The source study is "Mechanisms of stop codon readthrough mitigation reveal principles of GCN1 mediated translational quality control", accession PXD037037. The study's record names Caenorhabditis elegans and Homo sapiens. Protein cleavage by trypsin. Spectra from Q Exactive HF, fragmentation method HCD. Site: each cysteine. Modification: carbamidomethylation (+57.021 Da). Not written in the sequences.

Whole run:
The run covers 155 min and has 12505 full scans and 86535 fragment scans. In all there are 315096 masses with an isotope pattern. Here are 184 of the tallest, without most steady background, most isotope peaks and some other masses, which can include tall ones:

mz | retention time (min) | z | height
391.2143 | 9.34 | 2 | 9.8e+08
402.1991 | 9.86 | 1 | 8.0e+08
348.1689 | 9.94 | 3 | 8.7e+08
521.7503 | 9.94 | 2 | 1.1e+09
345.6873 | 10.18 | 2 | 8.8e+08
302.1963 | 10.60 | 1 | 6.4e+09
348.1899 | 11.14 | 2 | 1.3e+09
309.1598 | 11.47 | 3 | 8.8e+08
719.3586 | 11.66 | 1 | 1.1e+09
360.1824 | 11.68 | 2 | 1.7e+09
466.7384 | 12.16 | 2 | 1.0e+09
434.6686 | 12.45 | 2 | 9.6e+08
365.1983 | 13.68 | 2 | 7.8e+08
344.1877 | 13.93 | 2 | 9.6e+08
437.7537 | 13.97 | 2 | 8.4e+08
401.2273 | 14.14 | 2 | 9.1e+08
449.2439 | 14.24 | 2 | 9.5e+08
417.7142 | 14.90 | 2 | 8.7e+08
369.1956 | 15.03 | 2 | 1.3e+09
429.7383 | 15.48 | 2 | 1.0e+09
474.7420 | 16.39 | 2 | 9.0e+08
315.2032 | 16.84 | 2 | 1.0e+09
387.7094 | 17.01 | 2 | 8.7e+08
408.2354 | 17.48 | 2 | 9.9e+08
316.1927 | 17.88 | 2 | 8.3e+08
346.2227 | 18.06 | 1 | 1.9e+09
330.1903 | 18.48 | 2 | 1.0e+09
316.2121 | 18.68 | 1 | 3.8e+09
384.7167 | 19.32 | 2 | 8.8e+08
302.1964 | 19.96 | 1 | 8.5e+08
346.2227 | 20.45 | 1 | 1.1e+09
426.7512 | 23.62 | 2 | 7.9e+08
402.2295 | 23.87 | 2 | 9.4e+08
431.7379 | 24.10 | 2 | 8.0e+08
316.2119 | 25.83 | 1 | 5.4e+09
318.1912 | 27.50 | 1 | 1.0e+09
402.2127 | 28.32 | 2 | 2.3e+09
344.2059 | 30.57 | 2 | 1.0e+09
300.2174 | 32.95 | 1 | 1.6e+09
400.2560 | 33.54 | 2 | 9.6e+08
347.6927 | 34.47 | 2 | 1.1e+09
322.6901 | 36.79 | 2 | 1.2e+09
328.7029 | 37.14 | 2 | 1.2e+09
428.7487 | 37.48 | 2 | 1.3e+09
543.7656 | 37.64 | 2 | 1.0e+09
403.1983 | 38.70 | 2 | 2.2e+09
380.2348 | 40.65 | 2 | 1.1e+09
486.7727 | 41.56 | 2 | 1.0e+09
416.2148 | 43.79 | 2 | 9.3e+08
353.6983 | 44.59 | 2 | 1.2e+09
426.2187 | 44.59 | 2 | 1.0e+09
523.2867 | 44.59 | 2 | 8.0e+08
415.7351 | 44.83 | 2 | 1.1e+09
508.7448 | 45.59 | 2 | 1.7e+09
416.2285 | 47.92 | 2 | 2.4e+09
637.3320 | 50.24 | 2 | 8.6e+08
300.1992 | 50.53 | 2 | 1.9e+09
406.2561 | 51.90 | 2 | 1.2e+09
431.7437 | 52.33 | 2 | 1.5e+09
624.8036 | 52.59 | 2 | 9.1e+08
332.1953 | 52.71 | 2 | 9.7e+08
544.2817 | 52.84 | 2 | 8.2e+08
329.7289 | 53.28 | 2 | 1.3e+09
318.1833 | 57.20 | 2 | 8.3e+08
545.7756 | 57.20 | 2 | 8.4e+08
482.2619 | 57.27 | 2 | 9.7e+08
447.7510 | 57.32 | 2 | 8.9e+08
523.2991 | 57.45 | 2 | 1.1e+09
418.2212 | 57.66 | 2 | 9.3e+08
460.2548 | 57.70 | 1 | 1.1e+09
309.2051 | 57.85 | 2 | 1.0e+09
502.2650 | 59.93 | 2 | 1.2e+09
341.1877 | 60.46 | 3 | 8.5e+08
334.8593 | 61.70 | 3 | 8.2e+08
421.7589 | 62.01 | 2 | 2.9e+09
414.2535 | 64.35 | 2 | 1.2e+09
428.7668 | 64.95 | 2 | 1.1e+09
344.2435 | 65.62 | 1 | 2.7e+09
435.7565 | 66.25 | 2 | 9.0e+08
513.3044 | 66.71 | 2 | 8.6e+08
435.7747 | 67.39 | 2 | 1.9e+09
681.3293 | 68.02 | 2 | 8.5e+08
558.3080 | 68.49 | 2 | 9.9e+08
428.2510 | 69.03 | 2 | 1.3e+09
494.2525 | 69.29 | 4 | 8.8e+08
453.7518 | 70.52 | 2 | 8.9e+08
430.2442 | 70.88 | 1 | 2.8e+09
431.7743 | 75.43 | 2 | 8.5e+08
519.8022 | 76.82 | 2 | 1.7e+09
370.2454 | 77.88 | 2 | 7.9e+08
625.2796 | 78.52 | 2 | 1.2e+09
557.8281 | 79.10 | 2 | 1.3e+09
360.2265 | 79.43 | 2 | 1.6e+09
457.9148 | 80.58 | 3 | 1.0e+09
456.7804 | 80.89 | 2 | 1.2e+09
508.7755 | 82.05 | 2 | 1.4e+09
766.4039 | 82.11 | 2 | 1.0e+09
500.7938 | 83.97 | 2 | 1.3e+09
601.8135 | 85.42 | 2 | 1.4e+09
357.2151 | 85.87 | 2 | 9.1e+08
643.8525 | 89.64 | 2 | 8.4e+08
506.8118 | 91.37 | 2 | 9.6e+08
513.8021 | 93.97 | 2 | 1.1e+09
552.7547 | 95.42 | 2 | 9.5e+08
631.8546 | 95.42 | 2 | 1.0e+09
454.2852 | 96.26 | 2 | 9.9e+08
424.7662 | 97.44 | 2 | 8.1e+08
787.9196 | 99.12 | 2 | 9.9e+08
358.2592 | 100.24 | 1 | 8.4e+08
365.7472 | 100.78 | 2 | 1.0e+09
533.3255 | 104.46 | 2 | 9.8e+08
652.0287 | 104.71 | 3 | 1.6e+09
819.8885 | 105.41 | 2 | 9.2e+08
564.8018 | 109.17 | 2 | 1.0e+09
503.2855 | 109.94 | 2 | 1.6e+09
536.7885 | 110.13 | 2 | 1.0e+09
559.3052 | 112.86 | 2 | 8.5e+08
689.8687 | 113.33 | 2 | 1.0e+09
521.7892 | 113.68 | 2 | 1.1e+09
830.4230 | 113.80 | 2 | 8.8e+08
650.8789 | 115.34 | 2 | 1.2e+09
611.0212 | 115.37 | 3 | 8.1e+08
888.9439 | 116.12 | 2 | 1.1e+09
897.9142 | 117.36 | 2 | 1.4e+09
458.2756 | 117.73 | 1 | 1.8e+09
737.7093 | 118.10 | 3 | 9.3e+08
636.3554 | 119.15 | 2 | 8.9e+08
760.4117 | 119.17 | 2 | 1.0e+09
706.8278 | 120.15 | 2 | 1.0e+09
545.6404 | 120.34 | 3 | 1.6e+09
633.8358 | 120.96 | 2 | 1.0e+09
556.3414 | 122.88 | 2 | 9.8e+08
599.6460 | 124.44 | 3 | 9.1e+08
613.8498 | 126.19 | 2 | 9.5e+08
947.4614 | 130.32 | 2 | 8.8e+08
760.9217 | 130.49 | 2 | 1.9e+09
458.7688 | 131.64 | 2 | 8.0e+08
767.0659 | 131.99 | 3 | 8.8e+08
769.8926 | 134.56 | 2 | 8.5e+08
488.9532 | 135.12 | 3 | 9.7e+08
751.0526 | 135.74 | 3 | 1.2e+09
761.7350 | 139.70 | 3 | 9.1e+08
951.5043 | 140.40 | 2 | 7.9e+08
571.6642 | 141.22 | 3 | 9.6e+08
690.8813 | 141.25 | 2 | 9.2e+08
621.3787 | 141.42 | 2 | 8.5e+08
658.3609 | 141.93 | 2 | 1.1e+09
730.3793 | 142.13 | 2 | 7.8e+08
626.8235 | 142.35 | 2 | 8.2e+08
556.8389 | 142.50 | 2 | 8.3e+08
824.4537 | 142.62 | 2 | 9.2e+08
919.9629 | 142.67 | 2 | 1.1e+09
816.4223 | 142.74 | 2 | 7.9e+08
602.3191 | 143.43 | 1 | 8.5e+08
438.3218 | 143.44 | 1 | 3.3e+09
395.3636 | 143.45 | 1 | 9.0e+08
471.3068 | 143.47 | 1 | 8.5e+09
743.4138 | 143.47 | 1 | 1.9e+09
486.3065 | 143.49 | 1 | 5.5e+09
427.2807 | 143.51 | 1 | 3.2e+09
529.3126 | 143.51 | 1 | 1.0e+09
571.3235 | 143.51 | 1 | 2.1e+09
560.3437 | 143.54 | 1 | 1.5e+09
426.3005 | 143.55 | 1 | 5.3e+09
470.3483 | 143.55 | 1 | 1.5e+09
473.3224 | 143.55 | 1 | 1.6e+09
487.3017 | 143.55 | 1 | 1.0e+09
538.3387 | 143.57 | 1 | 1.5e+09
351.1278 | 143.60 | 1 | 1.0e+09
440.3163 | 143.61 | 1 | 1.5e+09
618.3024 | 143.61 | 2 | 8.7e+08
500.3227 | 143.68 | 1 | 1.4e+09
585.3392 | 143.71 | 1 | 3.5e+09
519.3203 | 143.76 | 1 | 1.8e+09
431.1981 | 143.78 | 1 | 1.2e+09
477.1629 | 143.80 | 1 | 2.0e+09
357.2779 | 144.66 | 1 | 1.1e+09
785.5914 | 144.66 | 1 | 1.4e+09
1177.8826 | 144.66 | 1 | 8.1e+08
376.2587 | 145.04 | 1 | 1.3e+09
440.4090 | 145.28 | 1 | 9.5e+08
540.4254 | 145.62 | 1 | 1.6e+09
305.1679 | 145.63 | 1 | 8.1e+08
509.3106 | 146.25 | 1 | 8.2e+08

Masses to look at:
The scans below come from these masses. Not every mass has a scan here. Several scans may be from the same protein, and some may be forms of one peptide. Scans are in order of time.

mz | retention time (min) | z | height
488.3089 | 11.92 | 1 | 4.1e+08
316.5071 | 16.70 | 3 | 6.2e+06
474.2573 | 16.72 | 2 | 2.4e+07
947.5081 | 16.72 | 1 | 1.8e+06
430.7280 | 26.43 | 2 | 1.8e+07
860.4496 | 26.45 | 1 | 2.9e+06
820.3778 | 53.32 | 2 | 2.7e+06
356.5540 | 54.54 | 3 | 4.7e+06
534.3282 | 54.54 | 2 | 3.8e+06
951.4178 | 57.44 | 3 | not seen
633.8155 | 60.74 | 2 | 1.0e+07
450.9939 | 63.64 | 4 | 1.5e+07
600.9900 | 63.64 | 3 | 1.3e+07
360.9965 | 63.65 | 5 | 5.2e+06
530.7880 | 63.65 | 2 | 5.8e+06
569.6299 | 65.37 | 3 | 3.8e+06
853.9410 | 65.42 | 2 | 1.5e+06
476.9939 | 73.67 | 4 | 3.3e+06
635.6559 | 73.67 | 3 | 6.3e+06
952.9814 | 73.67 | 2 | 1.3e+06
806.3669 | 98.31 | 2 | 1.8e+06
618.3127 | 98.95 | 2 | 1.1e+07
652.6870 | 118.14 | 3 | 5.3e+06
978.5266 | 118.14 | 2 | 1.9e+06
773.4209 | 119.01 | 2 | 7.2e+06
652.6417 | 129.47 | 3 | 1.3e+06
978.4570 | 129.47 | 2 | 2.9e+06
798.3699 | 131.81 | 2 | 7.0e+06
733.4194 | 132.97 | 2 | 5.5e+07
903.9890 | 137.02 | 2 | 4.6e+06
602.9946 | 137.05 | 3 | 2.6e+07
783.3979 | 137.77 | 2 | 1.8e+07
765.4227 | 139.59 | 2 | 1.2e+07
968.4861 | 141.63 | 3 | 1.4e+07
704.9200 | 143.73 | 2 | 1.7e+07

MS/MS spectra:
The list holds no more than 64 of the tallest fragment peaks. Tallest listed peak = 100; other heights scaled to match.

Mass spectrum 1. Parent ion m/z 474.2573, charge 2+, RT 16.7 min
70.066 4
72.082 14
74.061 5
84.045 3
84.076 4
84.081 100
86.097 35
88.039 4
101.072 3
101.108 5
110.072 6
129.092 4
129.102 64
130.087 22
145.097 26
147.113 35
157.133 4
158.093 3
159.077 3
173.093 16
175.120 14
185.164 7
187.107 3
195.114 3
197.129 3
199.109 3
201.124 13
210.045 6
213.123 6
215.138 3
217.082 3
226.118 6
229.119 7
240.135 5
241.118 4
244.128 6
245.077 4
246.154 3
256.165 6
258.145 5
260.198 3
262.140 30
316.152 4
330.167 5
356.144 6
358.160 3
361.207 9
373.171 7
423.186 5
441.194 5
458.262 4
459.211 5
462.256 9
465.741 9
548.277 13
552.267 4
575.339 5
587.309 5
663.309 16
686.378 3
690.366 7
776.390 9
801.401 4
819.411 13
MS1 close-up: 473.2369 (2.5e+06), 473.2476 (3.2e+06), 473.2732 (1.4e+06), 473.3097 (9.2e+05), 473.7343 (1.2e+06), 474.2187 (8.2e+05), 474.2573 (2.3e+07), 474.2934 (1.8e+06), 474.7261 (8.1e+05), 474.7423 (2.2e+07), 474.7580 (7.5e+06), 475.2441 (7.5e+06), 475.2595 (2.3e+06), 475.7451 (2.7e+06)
Interpretation: KEDITVDK (confident)
Annotated peaks:
- imm. V, 72.082
- imm. T, 74.061
- imm. E-H2O, 84.045
- imm. K-NH3, 84.081
- imm. L/I, 86.097
- imm. D, 88.039
- a1, 101.108
- y1-H2O, 129.102
- y1-NH3, 130.087
- y1, 147.113
- b2-H2O, 240.135
- b2-NH3, 241.118
- y2-H2O, 244.128
- b2, 258.145
- y2, 262.140
- internal TVD, 316.152
- internal DIT, 330.167
- b3-NH3, 356.144
- internal EDI, 358.160
- y3, 361.207
- b3, 373.171
- internal EDIT, 459.211
- y4, 462.256
- p-NH3^2+, 465.741
- y5, 575.339
- b5, 587.309
- b6, 686.378
- y6, 690.366
- b7, 801.401
- y7, 819.411

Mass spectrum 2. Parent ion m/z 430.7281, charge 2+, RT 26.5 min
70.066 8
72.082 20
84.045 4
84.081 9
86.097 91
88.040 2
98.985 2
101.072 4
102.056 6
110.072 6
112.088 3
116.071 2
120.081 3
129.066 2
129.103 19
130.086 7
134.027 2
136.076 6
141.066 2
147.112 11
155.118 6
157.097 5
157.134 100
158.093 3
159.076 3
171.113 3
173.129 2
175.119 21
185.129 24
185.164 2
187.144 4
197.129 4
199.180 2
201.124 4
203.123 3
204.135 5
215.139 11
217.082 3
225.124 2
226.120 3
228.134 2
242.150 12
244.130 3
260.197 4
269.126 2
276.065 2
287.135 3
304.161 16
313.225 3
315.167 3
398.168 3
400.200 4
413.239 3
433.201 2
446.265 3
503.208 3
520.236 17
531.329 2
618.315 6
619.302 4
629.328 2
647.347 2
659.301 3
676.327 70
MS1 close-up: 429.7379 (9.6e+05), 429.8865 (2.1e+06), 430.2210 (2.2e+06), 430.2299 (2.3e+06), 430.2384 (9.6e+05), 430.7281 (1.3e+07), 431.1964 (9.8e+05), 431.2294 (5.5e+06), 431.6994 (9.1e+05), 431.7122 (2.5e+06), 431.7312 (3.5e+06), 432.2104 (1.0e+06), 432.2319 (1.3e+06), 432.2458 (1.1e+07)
Interpretation: AIGVSEER (confident)
Annotated peaks:
- imm. V, 72.082
- imm. E-H2O, 84.045
- imm. L/I, 86.097
- imm. E, 102.056
- imm. R-NH3, 112.088
- internal GV-CO, 129.103
- internal GV, 157.097
- a2, 157.134
- y1-NH3, 158.093
- internal IG, 171.113
- y1, 175.119
- b2, 185.129
- internal SE, 217.082
- internal GVS-H2O, 226.120
- b3, 242.150
- internal GVS, 244.130
- y2-NH3, 287.135
- y2, 304.161
- y3, 433.201
- y4-NH3, 503.208
- y4, 520.236
- y5, 619.302
- y6-NH3, 659.301
- y6, 676.327

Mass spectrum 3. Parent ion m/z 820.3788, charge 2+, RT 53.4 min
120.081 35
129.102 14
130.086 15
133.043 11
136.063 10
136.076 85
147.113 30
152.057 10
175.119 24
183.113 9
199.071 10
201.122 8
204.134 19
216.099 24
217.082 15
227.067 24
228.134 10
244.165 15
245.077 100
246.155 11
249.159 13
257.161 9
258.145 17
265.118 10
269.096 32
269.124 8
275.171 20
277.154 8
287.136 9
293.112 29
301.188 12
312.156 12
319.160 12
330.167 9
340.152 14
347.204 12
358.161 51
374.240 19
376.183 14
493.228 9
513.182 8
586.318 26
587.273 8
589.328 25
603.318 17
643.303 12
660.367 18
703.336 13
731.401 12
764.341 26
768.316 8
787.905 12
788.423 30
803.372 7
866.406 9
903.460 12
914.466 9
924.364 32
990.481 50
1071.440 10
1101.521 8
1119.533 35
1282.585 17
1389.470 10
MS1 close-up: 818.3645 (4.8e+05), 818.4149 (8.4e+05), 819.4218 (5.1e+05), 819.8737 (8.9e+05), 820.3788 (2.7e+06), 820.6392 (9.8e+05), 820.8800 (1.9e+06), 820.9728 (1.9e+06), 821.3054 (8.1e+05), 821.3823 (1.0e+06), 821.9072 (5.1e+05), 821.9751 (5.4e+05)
Interpretation: EDIYESDGAASQVQK (confident)
Annotated peaks:
- y1-H2O, 129.102
- y1-NH3, 130.086
- imm. Y, 136.076
- y1, 147.113
- internal SQ, 216.099
- a2, 217.082
- b2-H2O, 227.067
- internal QV, 228.134
- b2, 245.077
- internal IY-CO, 249.159
- y2-H2O, 257.161
- y2-NH3, 258.145
- internal YE-CO, 265.118
- internal ASQ-H2O, 269.124
- y2, 275.171
- internal IY, 277.154
- internal ASQ, 287.136
- internal YE, 293.112
- a3, 330.167
- b3-H2O, 340.152
- b3, 358.161
- y3, 374.240
- internal IYES, 493.228
- y5, 589.328
- y6, 660.367
- y7, 731.401
- y8, 788.423
- y9, 903.460
- y10, 990.481
- y11-H2O, 1101.521
- y11, 1119.533
- y12, 1282.585

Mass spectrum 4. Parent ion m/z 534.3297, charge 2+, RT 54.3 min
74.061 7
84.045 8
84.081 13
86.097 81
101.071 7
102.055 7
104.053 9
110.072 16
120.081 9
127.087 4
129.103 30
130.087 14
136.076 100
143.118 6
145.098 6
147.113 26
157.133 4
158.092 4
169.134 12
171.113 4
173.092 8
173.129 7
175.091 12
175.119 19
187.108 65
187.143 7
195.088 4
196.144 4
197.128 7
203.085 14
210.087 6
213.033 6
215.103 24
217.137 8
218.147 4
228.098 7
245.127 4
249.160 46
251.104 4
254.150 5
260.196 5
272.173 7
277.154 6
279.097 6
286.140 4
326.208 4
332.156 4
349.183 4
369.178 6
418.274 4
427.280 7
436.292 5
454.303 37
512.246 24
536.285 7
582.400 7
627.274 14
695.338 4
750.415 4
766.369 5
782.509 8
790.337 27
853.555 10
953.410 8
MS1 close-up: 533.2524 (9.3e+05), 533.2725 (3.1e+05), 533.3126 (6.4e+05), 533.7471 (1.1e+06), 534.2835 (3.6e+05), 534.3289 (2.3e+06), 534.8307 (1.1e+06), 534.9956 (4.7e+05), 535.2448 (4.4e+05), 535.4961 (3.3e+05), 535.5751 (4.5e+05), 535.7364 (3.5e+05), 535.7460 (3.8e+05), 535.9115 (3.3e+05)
Interpretation: DVATVKPPLK (confident)
Annotated peaks:
- imm. T, 74.061
- imm. K-NH3, 84.081
- imm. L/I, 86.097
- y1-H2O, 129.103
- y1-NH3, 130.087
- y1, 147.113
- a2, 187.108
- b2, 215.103
- y2, 260.196
- b3, 286.140
- b4-H2O, 369.178
- y8-H2O^2+, 418.274
- y8^2+, 427.280
- y4-H2O, 436.292
- y4, 454.303
- y5, 582.400
- y7, 782.509
- y8, 853.555
Probably mixed in: LYYDYSSR, 2+, precursor 533.75. Ions: y1 175.119, b2 277.154, y3 349.183, y4 512.246, y5 627.274, y6 790.337

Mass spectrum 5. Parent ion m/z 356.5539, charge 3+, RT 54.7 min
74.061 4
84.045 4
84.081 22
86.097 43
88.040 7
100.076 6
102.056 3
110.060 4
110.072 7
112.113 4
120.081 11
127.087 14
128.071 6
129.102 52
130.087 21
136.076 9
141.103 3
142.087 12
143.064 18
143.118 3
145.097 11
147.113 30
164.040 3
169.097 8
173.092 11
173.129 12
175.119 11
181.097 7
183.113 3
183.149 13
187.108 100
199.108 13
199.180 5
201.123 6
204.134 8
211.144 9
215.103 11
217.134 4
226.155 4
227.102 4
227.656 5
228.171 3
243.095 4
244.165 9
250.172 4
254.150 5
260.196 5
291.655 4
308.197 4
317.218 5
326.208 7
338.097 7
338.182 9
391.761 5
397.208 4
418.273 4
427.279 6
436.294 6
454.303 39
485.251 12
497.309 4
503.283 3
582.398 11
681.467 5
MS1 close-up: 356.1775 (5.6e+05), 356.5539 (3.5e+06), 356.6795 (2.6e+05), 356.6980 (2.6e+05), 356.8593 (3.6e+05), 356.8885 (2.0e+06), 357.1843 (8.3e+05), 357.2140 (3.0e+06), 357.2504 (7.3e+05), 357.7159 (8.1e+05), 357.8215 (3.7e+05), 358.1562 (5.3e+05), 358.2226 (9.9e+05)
Same neutral mass as scan 4, in a different charge state and at about the same time. Shared peaks include scan 4's b2, y1, y2, y4, y5 and y8^2+.
Interpretation: DVATVKPPLK (confident)
Annotated peaks:
- y1^2+, 74.061
- imm. K-NH3, 84.081
- imm. L/I, 86.097
- a1, 88.040
- y1-H2O, 129.102
- y1-NH3, 130.087
- internal AT-CO, 145.097
- y1, 147.113
- internal AT, 173.092
- internal TV-CO, 173.129
- internal TV-H2O, 183.113
- internal PL-CO, 183.149
- a2, 187.108
- internal TV, 201.123
- internal PL, 211.144
- b2, 215.103
- internal KP, 226.155
- y4^2+, 227.656
- internal VK, 228.171
- y2, 260.196
- internal PPL, 308.197
- y7^2+, 391.761
- y8-H2O^2+, 418.273
- y8^2+, 427.279
- y4-H2O, 436.294
- y4, 454.303
- y5, 582.398
- y6, 681.467

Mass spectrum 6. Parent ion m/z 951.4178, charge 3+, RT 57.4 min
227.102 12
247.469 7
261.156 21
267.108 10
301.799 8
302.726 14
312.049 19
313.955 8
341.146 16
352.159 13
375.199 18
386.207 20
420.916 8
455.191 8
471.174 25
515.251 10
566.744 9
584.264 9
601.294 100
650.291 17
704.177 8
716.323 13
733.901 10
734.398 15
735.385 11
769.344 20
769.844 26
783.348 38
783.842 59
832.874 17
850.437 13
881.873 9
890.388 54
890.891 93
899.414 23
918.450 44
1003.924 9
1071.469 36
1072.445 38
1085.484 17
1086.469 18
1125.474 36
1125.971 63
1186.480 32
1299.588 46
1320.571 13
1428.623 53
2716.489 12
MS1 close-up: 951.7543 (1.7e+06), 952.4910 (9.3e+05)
Interpretation: ALNEAREDGEVDEHVDPEEDPENNK with an M+2 precursor (probable)
Annotated peaks:
- internal PE, 227.102
- y2, 261.156
- internal EH, 267.108
- internal PEN, 341.146
- internal HVD, 352.159
- y3, 375.199
- internal PENN, 455.191
- internal DPEE, 471.174
- y5-NH3, 584.264
- y5, 601.294
- b12^2+, 650.291
- y6, 716.323
- b14^2+, 783.348
- b15^2+, 832.874
- b16-NH3^2+, 881.873
- b16^2+, 890.388
- b16^2+ 13C, 890.891
- b8, 899.414
- y9, 1071.469
- b10, 1085.484
- b20^2+, 1125.474
- b20^2+ 13C, 1125.971
- y10, 1186.480
- b12, 1299.588
- b13, 1428.623

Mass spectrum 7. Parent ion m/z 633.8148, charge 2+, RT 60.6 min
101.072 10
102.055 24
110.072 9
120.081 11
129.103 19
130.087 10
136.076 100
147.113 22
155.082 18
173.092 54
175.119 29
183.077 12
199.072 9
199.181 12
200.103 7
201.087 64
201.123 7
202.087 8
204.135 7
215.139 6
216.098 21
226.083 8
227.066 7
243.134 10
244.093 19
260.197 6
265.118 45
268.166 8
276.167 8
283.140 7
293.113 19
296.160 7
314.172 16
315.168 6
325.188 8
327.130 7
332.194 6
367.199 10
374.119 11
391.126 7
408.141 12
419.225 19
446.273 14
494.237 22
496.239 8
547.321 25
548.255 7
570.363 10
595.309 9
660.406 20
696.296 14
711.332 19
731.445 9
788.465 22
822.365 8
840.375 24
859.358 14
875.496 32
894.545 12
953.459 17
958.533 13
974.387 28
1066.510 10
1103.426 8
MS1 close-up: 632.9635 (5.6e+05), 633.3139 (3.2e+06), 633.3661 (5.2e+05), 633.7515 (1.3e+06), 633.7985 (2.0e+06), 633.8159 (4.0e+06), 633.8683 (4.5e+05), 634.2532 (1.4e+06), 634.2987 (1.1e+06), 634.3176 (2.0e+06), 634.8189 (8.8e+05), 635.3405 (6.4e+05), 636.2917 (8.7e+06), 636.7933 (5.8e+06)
Interpretation: EAIIEYESQGK (confident)
Annotated peaks:
- imm. Q, 101.072
- a1, 102.055
- y1-H2O, 129.103
- y1-NH3, 130.087
- imm. Y, 136.076
- y1, 147.113
- a2, 173.092
- b2-H2O, 183.077
- b2, 201.087
- y2, 204.135
- b3-H2O, 296.160
- b3, 314.172
- y3-NH3, 315.168
- y3, 332.194
- y4, 419.225
- y6, 711.332
- y7-H2O, 822.365
- y7, 840.375
- y8, 953.459

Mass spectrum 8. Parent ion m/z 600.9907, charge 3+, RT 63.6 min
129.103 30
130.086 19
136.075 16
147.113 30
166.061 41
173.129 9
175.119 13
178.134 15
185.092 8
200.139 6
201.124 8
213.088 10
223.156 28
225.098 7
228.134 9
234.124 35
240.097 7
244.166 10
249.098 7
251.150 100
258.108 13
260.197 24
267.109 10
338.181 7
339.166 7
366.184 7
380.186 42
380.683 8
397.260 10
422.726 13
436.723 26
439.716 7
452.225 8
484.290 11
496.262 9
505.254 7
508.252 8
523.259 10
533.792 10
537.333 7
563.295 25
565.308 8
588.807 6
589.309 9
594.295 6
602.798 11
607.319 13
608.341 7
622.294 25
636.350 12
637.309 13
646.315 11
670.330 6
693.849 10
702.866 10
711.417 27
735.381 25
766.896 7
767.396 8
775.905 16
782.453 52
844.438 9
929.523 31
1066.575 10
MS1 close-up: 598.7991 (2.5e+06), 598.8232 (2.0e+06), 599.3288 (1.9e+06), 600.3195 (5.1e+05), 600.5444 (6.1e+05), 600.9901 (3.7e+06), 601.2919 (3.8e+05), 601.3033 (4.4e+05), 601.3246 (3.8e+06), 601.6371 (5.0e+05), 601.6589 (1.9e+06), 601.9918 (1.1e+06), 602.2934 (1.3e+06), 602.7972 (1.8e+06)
Interpretation: LHEQVQHFAGGLSHLK (confident)
Annotated peaks:
- y1-H2O, 129.103
- y1-NH3, 130.086
- y1, 147.113
- internal LS-CO, 173.129
- internal QV-CO, 200.139
- internal LS, 201.124
- a2, 223.156
- internal SH, 225.098
- internal QV, 228.134
- internal EQ-H2O, 240.097
- internal HE-H2O, 249.098
- b2, 251.150
- internal EQ, 258.108
- y2, 260.197
- internal HE, 267.109
- internal LSH, 338.181
- y3, 397.260
- b7^2+, 436.723
- y4, 484.290
- b4, 508.252
- y10^2+, 533.792
- y15^3+, 563.295
- b5-H2O, 589.309
- b11^2+, 602.798
- b5, 607.319
- b13-H2O^2+, 693.849
- y7, 711.417
- b6, 735.381
- y14-H2O^2+, 766.896
- y14-NH3^2+, 767.396
- y14^2+, 775.905
- y8, 782.453
- y15^2+, 844.438
- y9, 929.523
- y10, 1066.575

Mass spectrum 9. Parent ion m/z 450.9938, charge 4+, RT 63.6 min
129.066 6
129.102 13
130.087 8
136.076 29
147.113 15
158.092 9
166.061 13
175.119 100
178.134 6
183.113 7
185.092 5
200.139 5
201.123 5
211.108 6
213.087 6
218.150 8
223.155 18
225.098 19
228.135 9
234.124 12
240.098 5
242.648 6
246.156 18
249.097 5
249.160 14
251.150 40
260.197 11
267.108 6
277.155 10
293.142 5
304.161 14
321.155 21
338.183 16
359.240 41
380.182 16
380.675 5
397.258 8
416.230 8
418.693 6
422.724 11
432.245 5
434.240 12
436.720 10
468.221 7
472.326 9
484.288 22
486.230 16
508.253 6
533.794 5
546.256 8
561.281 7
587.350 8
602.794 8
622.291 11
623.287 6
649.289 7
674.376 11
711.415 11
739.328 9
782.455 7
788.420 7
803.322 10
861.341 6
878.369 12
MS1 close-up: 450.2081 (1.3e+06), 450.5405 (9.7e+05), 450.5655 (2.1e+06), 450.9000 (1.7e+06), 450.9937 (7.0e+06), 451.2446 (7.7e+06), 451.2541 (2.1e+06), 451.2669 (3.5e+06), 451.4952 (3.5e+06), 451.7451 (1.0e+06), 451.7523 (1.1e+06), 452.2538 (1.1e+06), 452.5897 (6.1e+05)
The same neutral mass as scan 8, in a different charge state and at about the same time. Shared peaks include that scan's b11^2+, y1, y2, y3, y4, y7, y8 and y10^2+.
Interpretation: LHEQVQHFAGGLSHLK (confident)
Annotated peaks:
- y1-H2O, 129.102
- y1-NH3, 130.087
- y1, 147.113
- a2, 223.155
- internal GGL, 228.135
- y4^2+, 242.648
- b2, 251.150
- y2, 260.197
- b5^2+, 304.161
- internal LSH, 338.183
- y3, 397.258
- y15^4+, 422.724
- b7^2+, 436.720
- y4, 484.288
- b4, 508.253
- y10^2+, 533.794
- b11^2+, 602.794
- y7, 711.415
- y8, 782.455
Probably mixed in: ERAEYNDLLAR, 3+, precursor 450.57. Ions: y1 175.119, y2 246.156, y3 359.240, y4 472.326, b4 486.230, y5 587.350, b5 649.289, b7 878.369

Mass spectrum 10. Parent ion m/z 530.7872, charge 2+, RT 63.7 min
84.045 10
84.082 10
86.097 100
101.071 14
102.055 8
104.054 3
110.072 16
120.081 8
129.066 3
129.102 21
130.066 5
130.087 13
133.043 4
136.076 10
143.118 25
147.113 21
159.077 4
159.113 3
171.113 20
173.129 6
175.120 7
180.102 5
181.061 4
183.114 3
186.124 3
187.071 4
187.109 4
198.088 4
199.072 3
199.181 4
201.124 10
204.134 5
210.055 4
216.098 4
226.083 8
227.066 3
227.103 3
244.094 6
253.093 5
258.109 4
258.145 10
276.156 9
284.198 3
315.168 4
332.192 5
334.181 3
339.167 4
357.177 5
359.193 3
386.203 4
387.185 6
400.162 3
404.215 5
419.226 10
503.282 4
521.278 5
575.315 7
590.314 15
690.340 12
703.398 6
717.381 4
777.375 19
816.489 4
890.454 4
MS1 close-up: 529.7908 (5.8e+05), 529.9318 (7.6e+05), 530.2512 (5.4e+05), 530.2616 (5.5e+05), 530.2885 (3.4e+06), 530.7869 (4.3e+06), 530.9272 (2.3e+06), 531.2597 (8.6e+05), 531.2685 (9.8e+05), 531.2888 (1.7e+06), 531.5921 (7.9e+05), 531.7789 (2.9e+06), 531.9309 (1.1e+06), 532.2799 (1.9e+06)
Interpretation: GLLSN[+0.9840]GVSGAGK (confident)
Annotated peaks:
- imm. K-NH3, 84.082
- imm. L/I, 86.097
- internal GA-CO, 101.071
- internal GA, 129.066
- y1-H2O, 129.102
- y1-NH3, 130.087
- a2, 143.118
- y1, 147.113
- b2, 171.113
- internal LS-CO, 173.129
- internal LS-H2O, 183.114
- y2-H2O, 186.124
- y2-NH3, 187.109
- internal SGA-H2O, 198.088
- internal LS, 201.124
- y2, 204.134
- internal SGA, 216.098
- y3-NH3, 258.145
- b3, 284.198
- y4-NH3, 315.168
- y4, 332.192
- y5, 419.226
- y7, 575.315
- y8, 690.340
- y9, 777.375
- y10, 890.454
Probably mixed in: QDLLSVQEK, 2+, precursor 530.29. Ions: b2 244.094, y2 276.156, b3 357.177, y3 404.215, y4 503.282, y5 590.314, y6 703.398

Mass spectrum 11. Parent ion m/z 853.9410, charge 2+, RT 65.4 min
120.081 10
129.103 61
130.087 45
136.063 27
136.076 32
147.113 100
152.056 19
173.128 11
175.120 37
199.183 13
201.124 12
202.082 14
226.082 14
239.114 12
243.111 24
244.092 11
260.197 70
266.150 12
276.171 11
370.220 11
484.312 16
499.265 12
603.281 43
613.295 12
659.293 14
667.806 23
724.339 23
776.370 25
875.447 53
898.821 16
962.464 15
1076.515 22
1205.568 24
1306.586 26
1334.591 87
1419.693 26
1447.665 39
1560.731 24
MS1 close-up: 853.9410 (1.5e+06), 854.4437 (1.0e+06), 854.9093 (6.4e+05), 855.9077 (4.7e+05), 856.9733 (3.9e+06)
Interpretation: VRNEGGYVSNEELLK (confident)
Annotated peaks:
- y1-H2O, 129.103
- y1-NH3, 130.087
- imm. Y, 136.076
- y1, 147.113
- internal SN, 202.082
- internal NE-H2O, 226.082
- internal NE, 244.092
- y2, 260.197
- b3, 370.220
- y4-H2O, 484.312
- b4, 499.265
- b11^2+, 603.281
- b6, 613.295
- b12-NH3^2+, 659.293
- b12^2+, 667.806
- b13^2+, 724.339
- b7, 776.370
- b8, 875.447
- b9, 962.464
- b10, 1076.515
- b11, 1205.568
- b12, 1334.591
- a13, 1419.693
- b13, 1447.665

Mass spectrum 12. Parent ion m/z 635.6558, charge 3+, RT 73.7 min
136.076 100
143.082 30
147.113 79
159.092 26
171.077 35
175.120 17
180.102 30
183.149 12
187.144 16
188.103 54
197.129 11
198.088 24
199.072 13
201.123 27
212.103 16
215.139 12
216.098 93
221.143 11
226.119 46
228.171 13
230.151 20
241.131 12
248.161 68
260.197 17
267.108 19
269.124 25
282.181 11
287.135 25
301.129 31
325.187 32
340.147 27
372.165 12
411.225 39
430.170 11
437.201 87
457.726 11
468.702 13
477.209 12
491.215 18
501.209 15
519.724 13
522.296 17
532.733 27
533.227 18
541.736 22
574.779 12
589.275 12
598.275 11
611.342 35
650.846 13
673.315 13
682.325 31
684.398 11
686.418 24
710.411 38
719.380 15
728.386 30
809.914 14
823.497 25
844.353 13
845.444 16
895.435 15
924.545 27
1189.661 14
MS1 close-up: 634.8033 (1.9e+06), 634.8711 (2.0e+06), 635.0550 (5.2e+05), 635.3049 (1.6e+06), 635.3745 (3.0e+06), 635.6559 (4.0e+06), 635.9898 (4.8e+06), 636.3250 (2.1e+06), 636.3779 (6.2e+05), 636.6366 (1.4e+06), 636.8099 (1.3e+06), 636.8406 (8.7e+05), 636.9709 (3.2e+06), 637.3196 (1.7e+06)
Interpretation: NTAYHEAGHTLVSLYTK (confident)
Annotated peaks:
- imm. Y, 136.076
- y1, 147.113
- internal TL-CO, 187.144
- a2, 188.103
- internal TL-H2O, 197.129
- b2-H2O, 198.088
- b2-NH3, 199.072
- internal SL, 201.123
- internal TL, 215.139
- b2, 216.098
- y2-H2O, 230.151
- y2, 248.161
- internal HE, 267.108
- b3-H2O, 269.124
- b3, 287.135
- internal YH, 301.129
- internal AYH, 372.165
- y3, 411.225
- internal YHE, 430.170
- b9^2+, 491.215
- internal AYHE, 501.209
- y9-H2O^2+, 522.296
- b10-H2O^2+, 532.733
- b10-NH3^2+, 533.227
- b10^2+, 541.736
- b11-H2O^2+, 589.275
- b11^2+, 598.275
- y5, 611.342
- y12-H2O^2+, 650.846
- b13-H2O^2+, 682.325
- y6, 710.411
- y13-H2O^2+, 719.380
- y13^2+, 728.386
- y14^2+, 809.914
- y7, 823.497
- b8, 844.353
- y15^2+, 845.444
- y8, 924.545
- y11, 1189.661

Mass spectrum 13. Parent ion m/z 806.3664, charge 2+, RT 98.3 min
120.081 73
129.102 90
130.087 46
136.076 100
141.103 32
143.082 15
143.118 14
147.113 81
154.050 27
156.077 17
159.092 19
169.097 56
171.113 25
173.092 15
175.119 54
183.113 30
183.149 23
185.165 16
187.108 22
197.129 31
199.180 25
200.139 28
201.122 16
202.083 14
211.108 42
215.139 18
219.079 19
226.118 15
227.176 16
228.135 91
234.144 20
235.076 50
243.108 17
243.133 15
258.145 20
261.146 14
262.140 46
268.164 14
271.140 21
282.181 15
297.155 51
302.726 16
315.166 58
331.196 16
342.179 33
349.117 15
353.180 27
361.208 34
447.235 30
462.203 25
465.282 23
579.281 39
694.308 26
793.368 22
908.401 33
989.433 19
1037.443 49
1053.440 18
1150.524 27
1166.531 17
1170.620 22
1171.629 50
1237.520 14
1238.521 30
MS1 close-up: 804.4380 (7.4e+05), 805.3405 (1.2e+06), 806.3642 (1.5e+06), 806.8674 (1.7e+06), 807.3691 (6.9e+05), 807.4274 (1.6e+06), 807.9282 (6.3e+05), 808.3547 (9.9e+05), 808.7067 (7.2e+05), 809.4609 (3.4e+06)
Interpretation: LNSM[+15.9949]IEDVDSMVDK (confident)
Annotated peaks:
- y1-H2O, 129.102
- y1-NH3, 130.087
- y1, 147.113
- a2, 200.139
- b2-NH3, 211.108
- b2, 228.135
- y2, 262.140
- b3-H2O, 297.155
- b3, 315.166
- internal NSM[+15.9949], 349.117
- y3, 361.208
- b4, 462.203
- y5, 579.281
- y6, 694.308
- y8, 908.401
- y9, 1037.443
- y10, 1150.524

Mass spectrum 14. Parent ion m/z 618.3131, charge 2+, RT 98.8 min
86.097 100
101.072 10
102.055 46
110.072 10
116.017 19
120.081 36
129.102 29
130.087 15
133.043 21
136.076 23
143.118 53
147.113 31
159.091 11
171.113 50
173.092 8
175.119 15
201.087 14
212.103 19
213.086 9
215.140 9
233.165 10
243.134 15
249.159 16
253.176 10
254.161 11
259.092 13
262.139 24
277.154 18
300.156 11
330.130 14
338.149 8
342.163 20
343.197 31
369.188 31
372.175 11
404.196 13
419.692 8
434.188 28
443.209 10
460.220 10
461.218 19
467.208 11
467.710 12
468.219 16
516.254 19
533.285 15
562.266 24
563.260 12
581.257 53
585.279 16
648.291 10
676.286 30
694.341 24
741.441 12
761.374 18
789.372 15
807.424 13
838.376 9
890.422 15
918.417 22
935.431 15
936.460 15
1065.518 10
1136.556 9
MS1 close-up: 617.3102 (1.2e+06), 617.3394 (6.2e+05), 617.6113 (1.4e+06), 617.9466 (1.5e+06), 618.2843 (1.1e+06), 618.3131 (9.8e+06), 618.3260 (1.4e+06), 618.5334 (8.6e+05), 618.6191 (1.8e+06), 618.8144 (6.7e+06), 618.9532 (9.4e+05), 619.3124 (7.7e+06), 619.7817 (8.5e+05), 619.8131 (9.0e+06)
Interpretation: VAEELIFGDDK (confident)
Annotated peaks:
- imm. L/I, 86.097
- imm. E, 102.055
- imm. F, 120.081
- y1-H2O, 129.102
- y1-NH3, 130.087
- a2, 143.118
- y1, 147.113
- b2, 171.113
- y2, 262.139
- b3, 300.156
- internal AEE, 330.130
- internal EEL, 372.175
- y4, 434.188
- y8-NH3^2+, 460.220
- y5, 581.257
- y6, 694.341
- y7, 807.424
- y8, 936.460
- y9, 1065.518
- y10, 1136.556

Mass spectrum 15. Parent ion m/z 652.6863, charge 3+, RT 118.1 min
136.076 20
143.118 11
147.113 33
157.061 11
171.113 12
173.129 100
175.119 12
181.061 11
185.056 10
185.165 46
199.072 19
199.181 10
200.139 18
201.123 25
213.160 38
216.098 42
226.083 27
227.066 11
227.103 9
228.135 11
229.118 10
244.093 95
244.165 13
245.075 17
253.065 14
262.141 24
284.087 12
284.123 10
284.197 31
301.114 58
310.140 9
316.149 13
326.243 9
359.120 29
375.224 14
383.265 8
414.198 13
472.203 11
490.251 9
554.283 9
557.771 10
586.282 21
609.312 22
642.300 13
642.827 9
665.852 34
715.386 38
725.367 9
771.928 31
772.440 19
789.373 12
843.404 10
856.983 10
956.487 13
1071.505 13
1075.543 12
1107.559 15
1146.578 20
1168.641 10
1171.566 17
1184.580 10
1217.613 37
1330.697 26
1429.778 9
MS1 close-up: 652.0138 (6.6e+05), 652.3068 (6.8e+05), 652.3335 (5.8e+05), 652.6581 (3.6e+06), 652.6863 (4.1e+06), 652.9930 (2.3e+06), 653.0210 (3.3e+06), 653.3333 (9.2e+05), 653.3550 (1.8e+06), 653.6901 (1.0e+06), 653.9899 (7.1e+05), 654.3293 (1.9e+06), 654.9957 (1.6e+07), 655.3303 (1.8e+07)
Interpretation: NEGIIVIAATNRVDDLDK (confident)
Annotated peaks:
- internal GI-CO, 143.118
- y1, 147.113
- internal GI, 171.113
- internal IV-CO, 185.165
- internal DL-CO, 201.123
- internal IV, 213.160
- a2, 216.098
- b2-H2O, 226.083
- b2-NH3, 227.066
- internal DL, 229.118
- b2, 244.093
- y2, 262.141
- b3-NH3, 284.087
- internal GII, 284.197
- b3, 301.114
- internal IIV, 326.243
- y3, 375.224
- internal GIIV, 383.265
- b4, 414.198
- y4, 490.251
- y11^2+, 609.312
- y12^2+, 665.852
- y13^2+, 715.386
- y14^2+, 771.928
- y16^2+, 856.983
- y8-H2O, 956.487
- y9, 1075.543
- y10, 1146.578
- y11, 1217.613
- y12, 1330.697
- y13, 1429.778

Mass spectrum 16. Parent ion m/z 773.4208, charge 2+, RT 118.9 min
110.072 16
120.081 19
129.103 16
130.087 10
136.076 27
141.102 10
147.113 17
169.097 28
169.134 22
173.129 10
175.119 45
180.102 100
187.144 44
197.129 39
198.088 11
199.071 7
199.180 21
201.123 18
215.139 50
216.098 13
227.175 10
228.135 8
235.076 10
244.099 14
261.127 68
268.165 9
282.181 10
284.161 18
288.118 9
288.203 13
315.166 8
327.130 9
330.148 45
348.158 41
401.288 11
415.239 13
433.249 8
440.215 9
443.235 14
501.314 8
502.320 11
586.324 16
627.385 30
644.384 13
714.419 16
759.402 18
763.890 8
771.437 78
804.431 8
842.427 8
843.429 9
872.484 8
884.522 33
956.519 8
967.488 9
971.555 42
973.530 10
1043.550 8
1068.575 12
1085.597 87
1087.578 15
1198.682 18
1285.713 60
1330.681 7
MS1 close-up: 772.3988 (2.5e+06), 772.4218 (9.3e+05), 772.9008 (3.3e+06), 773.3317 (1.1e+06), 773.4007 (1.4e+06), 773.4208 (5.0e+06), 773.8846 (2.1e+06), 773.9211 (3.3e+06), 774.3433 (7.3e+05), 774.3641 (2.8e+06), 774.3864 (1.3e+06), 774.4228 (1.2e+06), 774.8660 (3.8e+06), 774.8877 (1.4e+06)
Interpretation: LM[+15.9949]SINSLGSPEILR (confident)
Annotated peaks:
- internal SI-CO, 173.129
- y1, 175.119
- b2-CH4SO, 197.129
- internal IL-CO, 199.180
- internal SI, 201.123
- internal IL, 227.175
- internal IN, 228.135
- internal M[+15.9949]S, 235.076
- b2, 261.127
- b3-CH4SO, 284.161
- y2, 288.203
- internal SIN, 315.166
- b3-H2O, 330.148
- b3, 348.158
- y3, 401.288
- b4-H2O, 443.235
- y5, 627.385
- y6, 714.419
- y7, 771.437
- y8, 884.522
- y9, 971.555
- y10-NH3, 1068.575
- y10, 1085.597
- y11, 1198.682
- y12, 1285.713

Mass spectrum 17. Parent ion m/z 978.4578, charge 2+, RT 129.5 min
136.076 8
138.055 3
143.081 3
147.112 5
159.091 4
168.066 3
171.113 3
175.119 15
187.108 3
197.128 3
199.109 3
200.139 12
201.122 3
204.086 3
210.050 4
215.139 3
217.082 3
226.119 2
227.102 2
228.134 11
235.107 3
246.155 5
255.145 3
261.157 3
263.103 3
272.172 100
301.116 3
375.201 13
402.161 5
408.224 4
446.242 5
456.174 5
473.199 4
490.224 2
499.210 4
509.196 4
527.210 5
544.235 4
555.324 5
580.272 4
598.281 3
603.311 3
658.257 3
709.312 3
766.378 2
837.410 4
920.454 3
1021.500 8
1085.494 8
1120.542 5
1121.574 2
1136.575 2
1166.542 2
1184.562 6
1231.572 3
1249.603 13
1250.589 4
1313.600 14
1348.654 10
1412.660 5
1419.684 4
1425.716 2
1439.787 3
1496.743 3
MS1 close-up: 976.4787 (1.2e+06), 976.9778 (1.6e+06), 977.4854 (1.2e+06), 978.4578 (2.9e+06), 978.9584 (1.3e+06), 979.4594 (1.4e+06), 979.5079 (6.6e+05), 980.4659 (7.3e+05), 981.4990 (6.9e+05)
Interpretation: AATDNAVEVTM[+15.9949]AYLDEAR (confident)
Annotated peaks:
- imm. Y, 136.076
- b2, 143.081
- y1, 175.119
- b3-H2O, 226.119
- y2, 246.155
- internal DNA, 301.116
- y3, 375.201
- internal ATDN, 402.161
- b5-NH3, 456.174
- b5, 473.199
- y4, 490.224
- b6-NH3, 527.210
- b6, 544.235
- y5, 603.311
- y6, 766.378
- y7, 837.410
- y9-CH4SO, 1021.500
- y9, 1085.494
- y10-H2O, 1166.542
- y10, 1184.562
- y11-CH4SO, 1249.603
- y11, 1313.600
- y12, 1412.660

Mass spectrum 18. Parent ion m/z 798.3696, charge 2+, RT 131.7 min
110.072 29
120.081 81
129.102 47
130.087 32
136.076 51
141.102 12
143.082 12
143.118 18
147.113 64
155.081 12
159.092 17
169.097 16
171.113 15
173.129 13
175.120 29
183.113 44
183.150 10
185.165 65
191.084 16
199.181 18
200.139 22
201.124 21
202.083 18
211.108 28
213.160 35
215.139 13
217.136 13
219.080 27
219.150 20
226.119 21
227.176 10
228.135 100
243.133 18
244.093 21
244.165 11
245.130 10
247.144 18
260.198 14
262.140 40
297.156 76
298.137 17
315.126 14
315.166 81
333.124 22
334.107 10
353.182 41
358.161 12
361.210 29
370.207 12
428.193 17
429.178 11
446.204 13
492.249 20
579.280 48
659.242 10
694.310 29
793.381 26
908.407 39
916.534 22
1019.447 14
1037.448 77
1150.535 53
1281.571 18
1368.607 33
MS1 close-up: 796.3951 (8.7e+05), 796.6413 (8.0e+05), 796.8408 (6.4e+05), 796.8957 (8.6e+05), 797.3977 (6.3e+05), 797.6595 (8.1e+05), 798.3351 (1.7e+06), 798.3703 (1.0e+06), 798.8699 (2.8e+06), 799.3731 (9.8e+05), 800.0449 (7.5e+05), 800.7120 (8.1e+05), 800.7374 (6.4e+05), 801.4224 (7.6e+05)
Relative to scan 13, this peptide measures about 15.99 Da lighter. Recurring here: that scan's y1, y2, y3, y5, y6, y8, y9 and y10. Shifted by that mass: scan 13's b4 to 446.204.
Interpretation: LNSMIEDVDSMVDK (confident)
Annotated peaks:
- y1-H2O, 129.102
- y1-NH3, 130.087
- y1, 147.113
- internal SM-CO, 191.084
- a2, 200.139
- internal NS, 202.083
- b2-NH3, 211.108
- internal IE-CO, 215.139
- internal MI-CO, 217.136
- internal SM, 219.080
- b2, 228.135
- internal IE, 243.133
- internal MI, 245.130
- y2, 262.140
- b3-H2O, 297.156
- b3-NH3, 298.137
- b3, 315.166
- internal NSM, 333.124
- internal DSM, 334.107
- internal IED, 358.161
- y3, 361.210
- b4-H2O, 428.193
- b4-NH3, 429.178
- b4, 446.204
- y4, 492.249
- y5, 579.280
- y6, 694.310
- y7, 793.381
- y8, 908.407
- y9-H2O, 1019.447
- y9, 1037.448
- y10, 1150.535
- y11, 1281.571
- y12, 1368.607

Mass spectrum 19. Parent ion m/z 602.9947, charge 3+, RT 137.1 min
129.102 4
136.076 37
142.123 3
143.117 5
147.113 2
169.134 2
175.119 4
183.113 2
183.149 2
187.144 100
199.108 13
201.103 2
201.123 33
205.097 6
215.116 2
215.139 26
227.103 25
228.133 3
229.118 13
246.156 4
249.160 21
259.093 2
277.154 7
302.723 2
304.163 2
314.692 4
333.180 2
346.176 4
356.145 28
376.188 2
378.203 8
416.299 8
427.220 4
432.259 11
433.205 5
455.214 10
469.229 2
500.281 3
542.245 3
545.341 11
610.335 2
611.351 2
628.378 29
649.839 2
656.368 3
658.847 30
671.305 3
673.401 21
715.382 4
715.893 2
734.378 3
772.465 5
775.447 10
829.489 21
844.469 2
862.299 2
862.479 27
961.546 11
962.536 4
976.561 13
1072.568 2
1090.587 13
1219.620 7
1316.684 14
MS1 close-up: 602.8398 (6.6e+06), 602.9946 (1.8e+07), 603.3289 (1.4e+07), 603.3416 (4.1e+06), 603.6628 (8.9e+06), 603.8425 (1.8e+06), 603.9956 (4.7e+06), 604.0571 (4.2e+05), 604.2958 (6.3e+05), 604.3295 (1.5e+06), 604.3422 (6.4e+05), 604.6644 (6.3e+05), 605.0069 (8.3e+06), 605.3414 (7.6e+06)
Interpretation: TLYLPEEVSFPDRLK (confident)
Annotated peaks:
- y1-H2O, 129.102
- imm. Y, 136.076
- y1, 147.113
- a2, 187.144
- internal PE-CO, 199.108
- b2, 215.139
- internal PE, 227.103
- internal LY-CO, 249.160
- internal EE, 259.093
- internal LY, 277.154
- y5^2+, 314.692
- internal PEE, 356.145
- b3, 378.203
- y3, 416.299
- internal PEEV, 455.214
- internal LPEE, 469.229
- internal PEEVS, 542.245
- y5-NH3, 611.351
- y5, 628.378
- y11-H2O^2+, 649.839
- y11^2+, 658.847
- y12^2+, 715.382
- y6, 775.447
- y7-H2O, 844.469
- y7, 862.479
- y8, 961.546
- y9, 1090.587
- y11, 1316.684
Probably mixed in: DIFGVQISVAR, 2+, precursor 602.84. Ions: y1 175.119, b2 229.118, y2 246.156, b3 376.188, y4 432.259, b4 433.205, y5 545.341, y6 673.401, y7 772.465, y8 829.489, y9 976.561

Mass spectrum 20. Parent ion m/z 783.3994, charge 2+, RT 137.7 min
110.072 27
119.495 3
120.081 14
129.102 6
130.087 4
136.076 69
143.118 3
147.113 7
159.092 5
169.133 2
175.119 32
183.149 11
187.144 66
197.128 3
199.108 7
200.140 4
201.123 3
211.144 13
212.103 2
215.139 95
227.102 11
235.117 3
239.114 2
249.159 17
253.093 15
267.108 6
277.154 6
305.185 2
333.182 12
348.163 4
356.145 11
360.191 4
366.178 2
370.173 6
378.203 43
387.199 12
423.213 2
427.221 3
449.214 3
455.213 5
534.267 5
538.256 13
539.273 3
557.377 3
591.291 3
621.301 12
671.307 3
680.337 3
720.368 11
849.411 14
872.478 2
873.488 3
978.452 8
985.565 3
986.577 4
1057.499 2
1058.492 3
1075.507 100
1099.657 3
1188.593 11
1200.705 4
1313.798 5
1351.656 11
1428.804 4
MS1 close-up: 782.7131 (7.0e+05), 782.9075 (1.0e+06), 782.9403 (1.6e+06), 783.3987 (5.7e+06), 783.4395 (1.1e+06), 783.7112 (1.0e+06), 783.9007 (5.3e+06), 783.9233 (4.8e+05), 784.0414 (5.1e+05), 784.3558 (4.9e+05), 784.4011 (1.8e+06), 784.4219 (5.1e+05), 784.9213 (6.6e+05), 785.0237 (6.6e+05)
Compared with scan 19, this peptide measures about 241.18 Da lighter. The peaks in common include that scan's b2 and b3. Moved by the same mass: scan 19's y3 to 175.119 (y1 here), y5 to 387.199 (y3 here), y6 to 534.267 (y4 here), y7 to 621.301 (y5 here), y8 to 720.368 (y6 here).
Interpretation: TLYLPEEVSFPDR (confident)
Annotated peaks:
- imm. F, 120.081
- imm. Y, 136.076
- y1, 175.119
- internal LP-CO, 183.149
- a2, 187.144
- b2-H2O, 197.128
- internal PE-CO, 199.108
- internal LP, 211.144
- b2, 215.139
- internal PE, 227.102
- internal LY-CO, 249.159
- internal LY, 277.154
- internal PEE, 356.145
- b3-H2O, 360.191
- y3-NH3, 370.173
- b3, 378.203
- y3, 387.199
- internal PEEV, 455.213
- y4, 534.267
- y9^2+, 538.256
- y5, 621.301
- y6, 720.368
- y7, 849.411
- y8, 978.452
- y9-H2O, 1057.499
- y9, 1075.507
- y10, 1188.593
- y11, 1351.656

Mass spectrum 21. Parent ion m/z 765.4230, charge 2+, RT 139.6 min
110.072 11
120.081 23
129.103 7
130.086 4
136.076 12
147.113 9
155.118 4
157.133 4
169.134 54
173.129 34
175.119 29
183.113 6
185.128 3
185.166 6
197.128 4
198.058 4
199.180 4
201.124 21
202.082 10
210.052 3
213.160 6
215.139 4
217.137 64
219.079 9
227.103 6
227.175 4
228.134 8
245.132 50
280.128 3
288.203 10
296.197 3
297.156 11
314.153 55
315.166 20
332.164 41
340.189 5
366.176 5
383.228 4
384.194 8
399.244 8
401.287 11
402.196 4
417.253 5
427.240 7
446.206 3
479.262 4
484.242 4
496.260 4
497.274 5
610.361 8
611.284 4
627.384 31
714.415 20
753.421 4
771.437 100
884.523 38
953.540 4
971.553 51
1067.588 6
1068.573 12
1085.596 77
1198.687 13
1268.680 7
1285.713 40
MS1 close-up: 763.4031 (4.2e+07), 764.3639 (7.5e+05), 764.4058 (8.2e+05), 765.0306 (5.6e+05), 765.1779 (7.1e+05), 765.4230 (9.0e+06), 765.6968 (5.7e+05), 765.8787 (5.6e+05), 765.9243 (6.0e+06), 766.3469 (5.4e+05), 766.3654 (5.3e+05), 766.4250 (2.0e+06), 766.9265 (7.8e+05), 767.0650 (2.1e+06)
Compared with scan 16, the neutral mass is about 16.00 Da lighter. The peaks in common include scan 16's y5, y6, y7, y8, y9, y10, y11 and y12. Moved by the same mass: scan 16's b2 to 245.132, b3 to 332.164.
Interpretation: LMSINSLGSPEILR (confident)
Annotated peaks:
- internal SI-CO, 173.129
- y1, 175.119
- internal SI-H2O, 183.113
- internal IL-CO, 199.180
- internal SI, 201.124
- internal NS, 202.082
- a2, 217.137
- internal MS, 219.079
- internal PE, 227.103
- internal IL, 227.175
- internal IN, 228.134
- b2, 245.132
- y2, 288.203
- internal SIN-H2O, 297.156
- b3-H2O, 314.153
- internal SIN, 315.166
- b3, 332.164
- internal PEI, 340.189
- y3, 401.287
- internal SINS, 402.196
- b4-H2O, 427.240
- internal MSIN, 446.206
- y5-NH3, 610.361
- y5, 627.384
- y6, 714.415
- y7-H2O, 753.421
- y7, 771.437
- y8, 884.523
- y9-H2O, 953.540
- y9, 971.553
- y10-H2O, 1067.588
- y10-NH3, 1068.573
- y10, 1085.596
- y11, 1198.687
- y12-NH3, 1268.680
- y12, 1285.713

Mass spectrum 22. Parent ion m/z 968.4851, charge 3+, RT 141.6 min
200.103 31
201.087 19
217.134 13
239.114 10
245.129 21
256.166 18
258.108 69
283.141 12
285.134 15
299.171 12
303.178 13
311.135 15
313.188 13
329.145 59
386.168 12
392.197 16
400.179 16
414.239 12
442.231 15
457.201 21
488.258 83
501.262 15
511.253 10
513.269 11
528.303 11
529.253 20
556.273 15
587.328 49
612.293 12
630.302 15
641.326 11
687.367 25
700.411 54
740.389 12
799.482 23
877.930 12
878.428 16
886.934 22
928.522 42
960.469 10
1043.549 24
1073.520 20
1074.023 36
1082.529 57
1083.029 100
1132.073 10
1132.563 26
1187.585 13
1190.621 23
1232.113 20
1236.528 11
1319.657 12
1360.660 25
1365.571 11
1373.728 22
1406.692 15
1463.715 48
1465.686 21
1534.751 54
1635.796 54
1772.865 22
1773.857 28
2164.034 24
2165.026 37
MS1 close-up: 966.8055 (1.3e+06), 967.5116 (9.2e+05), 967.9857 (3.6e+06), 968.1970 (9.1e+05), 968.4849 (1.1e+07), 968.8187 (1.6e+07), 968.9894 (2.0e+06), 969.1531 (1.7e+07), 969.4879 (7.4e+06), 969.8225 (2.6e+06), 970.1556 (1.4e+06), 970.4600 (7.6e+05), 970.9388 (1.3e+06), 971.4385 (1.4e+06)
Interpretation: AIAGEAQVPFFHTAGSEFDEVLVGQGAR (confident)
Annotated peaks:
- internal AQ, 200.103
- internal EA, 201.087
- internal PF-CO, 217.134
- internal HT, 239.114
- internal PF, 245.129
- b3, 256.166
- internal AGE, 258.108
- internal FH, 285.134
- internal AQV, 299.171
- y3, 303.178
- internal EAQ-H2O, 311.135
- b4, 313.188
- internal EAQ, 329.145
- internal GEAQ, 386.168
- internal PFF, 392.197
- b5, 442.231
- y5, 488.258
- b6, 513.269
- internal PFFH, 529.253
- y6, 587.328
- internal PFFHT, 630.302
- b7, 641.326
- y7, 700.411
- b8, 740.389
- y8, 799.482
- y17-H2O^2+, 877.930
- y17-NH3^2+, 878.428
- y17^2+, 886.934
- y9, 928.522
- y18^2+, 960.469
- y10, 1043.549
- y20-H2O^2+, 1073.520
- y20-NH3^2+, 1074.023
- y20^2+, 1082.529
- y20^2+ 13C, 1083.029
- y22-NH3^2+, 1187.585
- y11, 1190.621
- y12, 1319.657
- y13, 1406.692
- y14, 1463.715
- y15, 1534.751
- y16, 1635.796
- y17, 1772.865
- y17 13C, 1773.857
- y20, 2164.034
- y20 13C, 2165.026

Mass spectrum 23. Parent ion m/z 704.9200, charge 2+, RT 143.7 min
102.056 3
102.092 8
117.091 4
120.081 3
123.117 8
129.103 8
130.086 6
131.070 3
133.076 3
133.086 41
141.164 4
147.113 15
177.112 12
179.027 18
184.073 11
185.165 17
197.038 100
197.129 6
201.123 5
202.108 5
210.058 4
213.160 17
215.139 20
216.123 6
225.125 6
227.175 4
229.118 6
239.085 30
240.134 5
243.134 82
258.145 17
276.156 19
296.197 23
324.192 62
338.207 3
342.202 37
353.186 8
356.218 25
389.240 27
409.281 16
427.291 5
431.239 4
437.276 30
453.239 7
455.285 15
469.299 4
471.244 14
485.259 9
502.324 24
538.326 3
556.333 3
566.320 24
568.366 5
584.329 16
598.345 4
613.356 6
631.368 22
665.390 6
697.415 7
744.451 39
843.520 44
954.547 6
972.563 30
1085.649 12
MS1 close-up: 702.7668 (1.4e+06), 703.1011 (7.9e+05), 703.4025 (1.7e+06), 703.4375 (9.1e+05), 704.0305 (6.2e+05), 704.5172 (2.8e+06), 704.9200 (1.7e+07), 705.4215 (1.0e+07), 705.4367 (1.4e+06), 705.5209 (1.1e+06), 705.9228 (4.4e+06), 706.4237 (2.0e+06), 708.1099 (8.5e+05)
Interpretation: [-17.0265]-QLVLEVIELLEK (confident)
Annotated peaks:
- imm. E, 102.056
- y1-H2O, 129.103
- y1-NH3, 130.086
- y1, 147.113
- internal LV-CO, 185.165
- a2, 197.129
- internal EV-CO, 201.123
- internal LV, 213.160
- internal LE-CO, 215.139
- b2, 225.125
- internal LL, 227.175
- internal EV, 229.118
- internal LE, 243.134
- y2-H2O, 258.145
- y2, 276.156
- a3, 296.197
- b3, 324.192
- internal IEL-H2O, 338.207
- internal VLE, 342.202
- internal IEL, 356.218
- y3, 389.240
- a4, 409.281
- b4, 437.276
- internal LVLE, 455.285
- internal IELL, 469.299
- internal EVIE, 471.244
- internal ELLE, 485.259
- y4, 502.324
- a5, 538.326
- b5, 566.320
- y5-H2O, 613.356
- y5, 631.368
- b6, 665.390
- y6, 744.451
- y7, 843.520
- y8-H2O, 954.547
- y8, 972.563
- y9, 1085.649

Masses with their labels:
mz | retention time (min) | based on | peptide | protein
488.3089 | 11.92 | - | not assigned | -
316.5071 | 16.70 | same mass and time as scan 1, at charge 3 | KEDITVDK | letm-1
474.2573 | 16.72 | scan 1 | KEDITVDK | letm-1
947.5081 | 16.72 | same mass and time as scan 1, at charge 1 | KEDITVDK | letm-1
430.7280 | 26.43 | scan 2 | AIGVSEER | letm-1
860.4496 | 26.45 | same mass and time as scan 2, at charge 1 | AIGVSEER | letm-1
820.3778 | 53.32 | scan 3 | EDIYESDGAASQVQK | dnc-2
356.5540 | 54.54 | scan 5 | DVATVKPPLK | letm-1
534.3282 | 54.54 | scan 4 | DVATVKPPLK | letm-1
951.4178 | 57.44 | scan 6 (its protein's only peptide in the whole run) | ALNEAREDGEVDEHVDPEEDPENNK with an M+2 precursor | twk-18 (rests on one peptide)
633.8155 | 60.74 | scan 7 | EAIIEYESQGK | dnc-2
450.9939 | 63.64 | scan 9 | LHEQVQHFAGGLSHLK | dnc-2
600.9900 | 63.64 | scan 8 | LHEQVQHFAGGLSHLK | dnc-2
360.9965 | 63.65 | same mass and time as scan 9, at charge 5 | LHEQVQHFAGGLSHLK | dnc-2
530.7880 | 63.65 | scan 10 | GLLSN[+0.9840]GVSGAGK | ymel-1
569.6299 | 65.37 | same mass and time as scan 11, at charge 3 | VRNEGGYVSNEELLK | letm-1
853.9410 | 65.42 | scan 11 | VRNEGGYVSNEELLK | letm-1
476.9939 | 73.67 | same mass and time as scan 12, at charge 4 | NTAYHEAGHTLVSLYTK | ymel-1
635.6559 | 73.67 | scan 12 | NTAYHEAGHTLVSLYTK | ymel-1
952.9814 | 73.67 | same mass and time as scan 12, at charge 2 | NTAYHEAGHTLVSLYTK | ymel-1
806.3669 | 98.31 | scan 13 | LNSM[+15.9949]IEDVDSMVDK | letm-1
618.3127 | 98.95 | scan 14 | VAEELIFGDDK | ymel-1
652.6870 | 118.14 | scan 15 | NEGIIVIAATNRVDDLDK | ymel-1
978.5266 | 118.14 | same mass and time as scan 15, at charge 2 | NEGIIVIAATNRVDDLDK | ymel-1
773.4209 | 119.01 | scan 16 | LM[+15.9949]SINSLGSPEILR | letm-1
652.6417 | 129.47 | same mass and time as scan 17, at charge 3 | AATDNAVEVTM[+15.9949]AYLDEAR | ymel-1
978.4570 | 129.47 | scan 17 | AATDNAVEVTM[+15.9949]AYLDEAR | ymel-1
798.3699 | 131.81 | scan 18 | LNSMIEDVDSMVDK | letm-1
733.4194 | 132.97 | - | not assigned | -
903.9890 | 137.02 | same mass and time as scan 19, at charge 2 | TLYLPEEVSFPDRLK | letm-1
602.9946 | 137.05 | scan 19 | TLYLPEEVSFPDRLK | letm-1
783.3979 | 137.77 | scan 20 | TLYLPEEVSFPDR | letm-1
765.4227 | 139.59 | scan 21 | LMSINSLGSPEILR | letm-1
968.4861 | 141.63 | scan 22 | AIAGEAQVPFFHTAGSEFDEVLVGQGAR | ymel-1
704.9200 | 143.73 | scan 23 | [-17.0265]-QLVLEVIELLEK | letm-1

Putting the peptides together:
- Scans 1, 2, 4, 5, 11, 13, 16, 18, 19, 20, 21 and 23: 9 peptides of Mitochondrial proton/calcium exchanger protein (letm-1, Q9XVM0). These scans cover residues 83-92, 233-247, 272-285, 327-334, 361-375, 496-503, 562-575 and 651-662 of its 784 residues.
- Scans 3, 7, 8 and 9: 3 peptides of Probable dynactin subunit 2 (dnc-2, Q09248). These scans cover residues 7-21, 270-285 and 300-310 of its 331 residues.
- Scans 10, 12, 14, 15, 17 and 22: 6 peptides of ATP-dependent zinc metalloprotease YME1 homolog (ymel-1, P54813). These scans cover residues 179-190, 300-327, 382-399, 466-483, 505-521 and 569-579 of its 723 residues.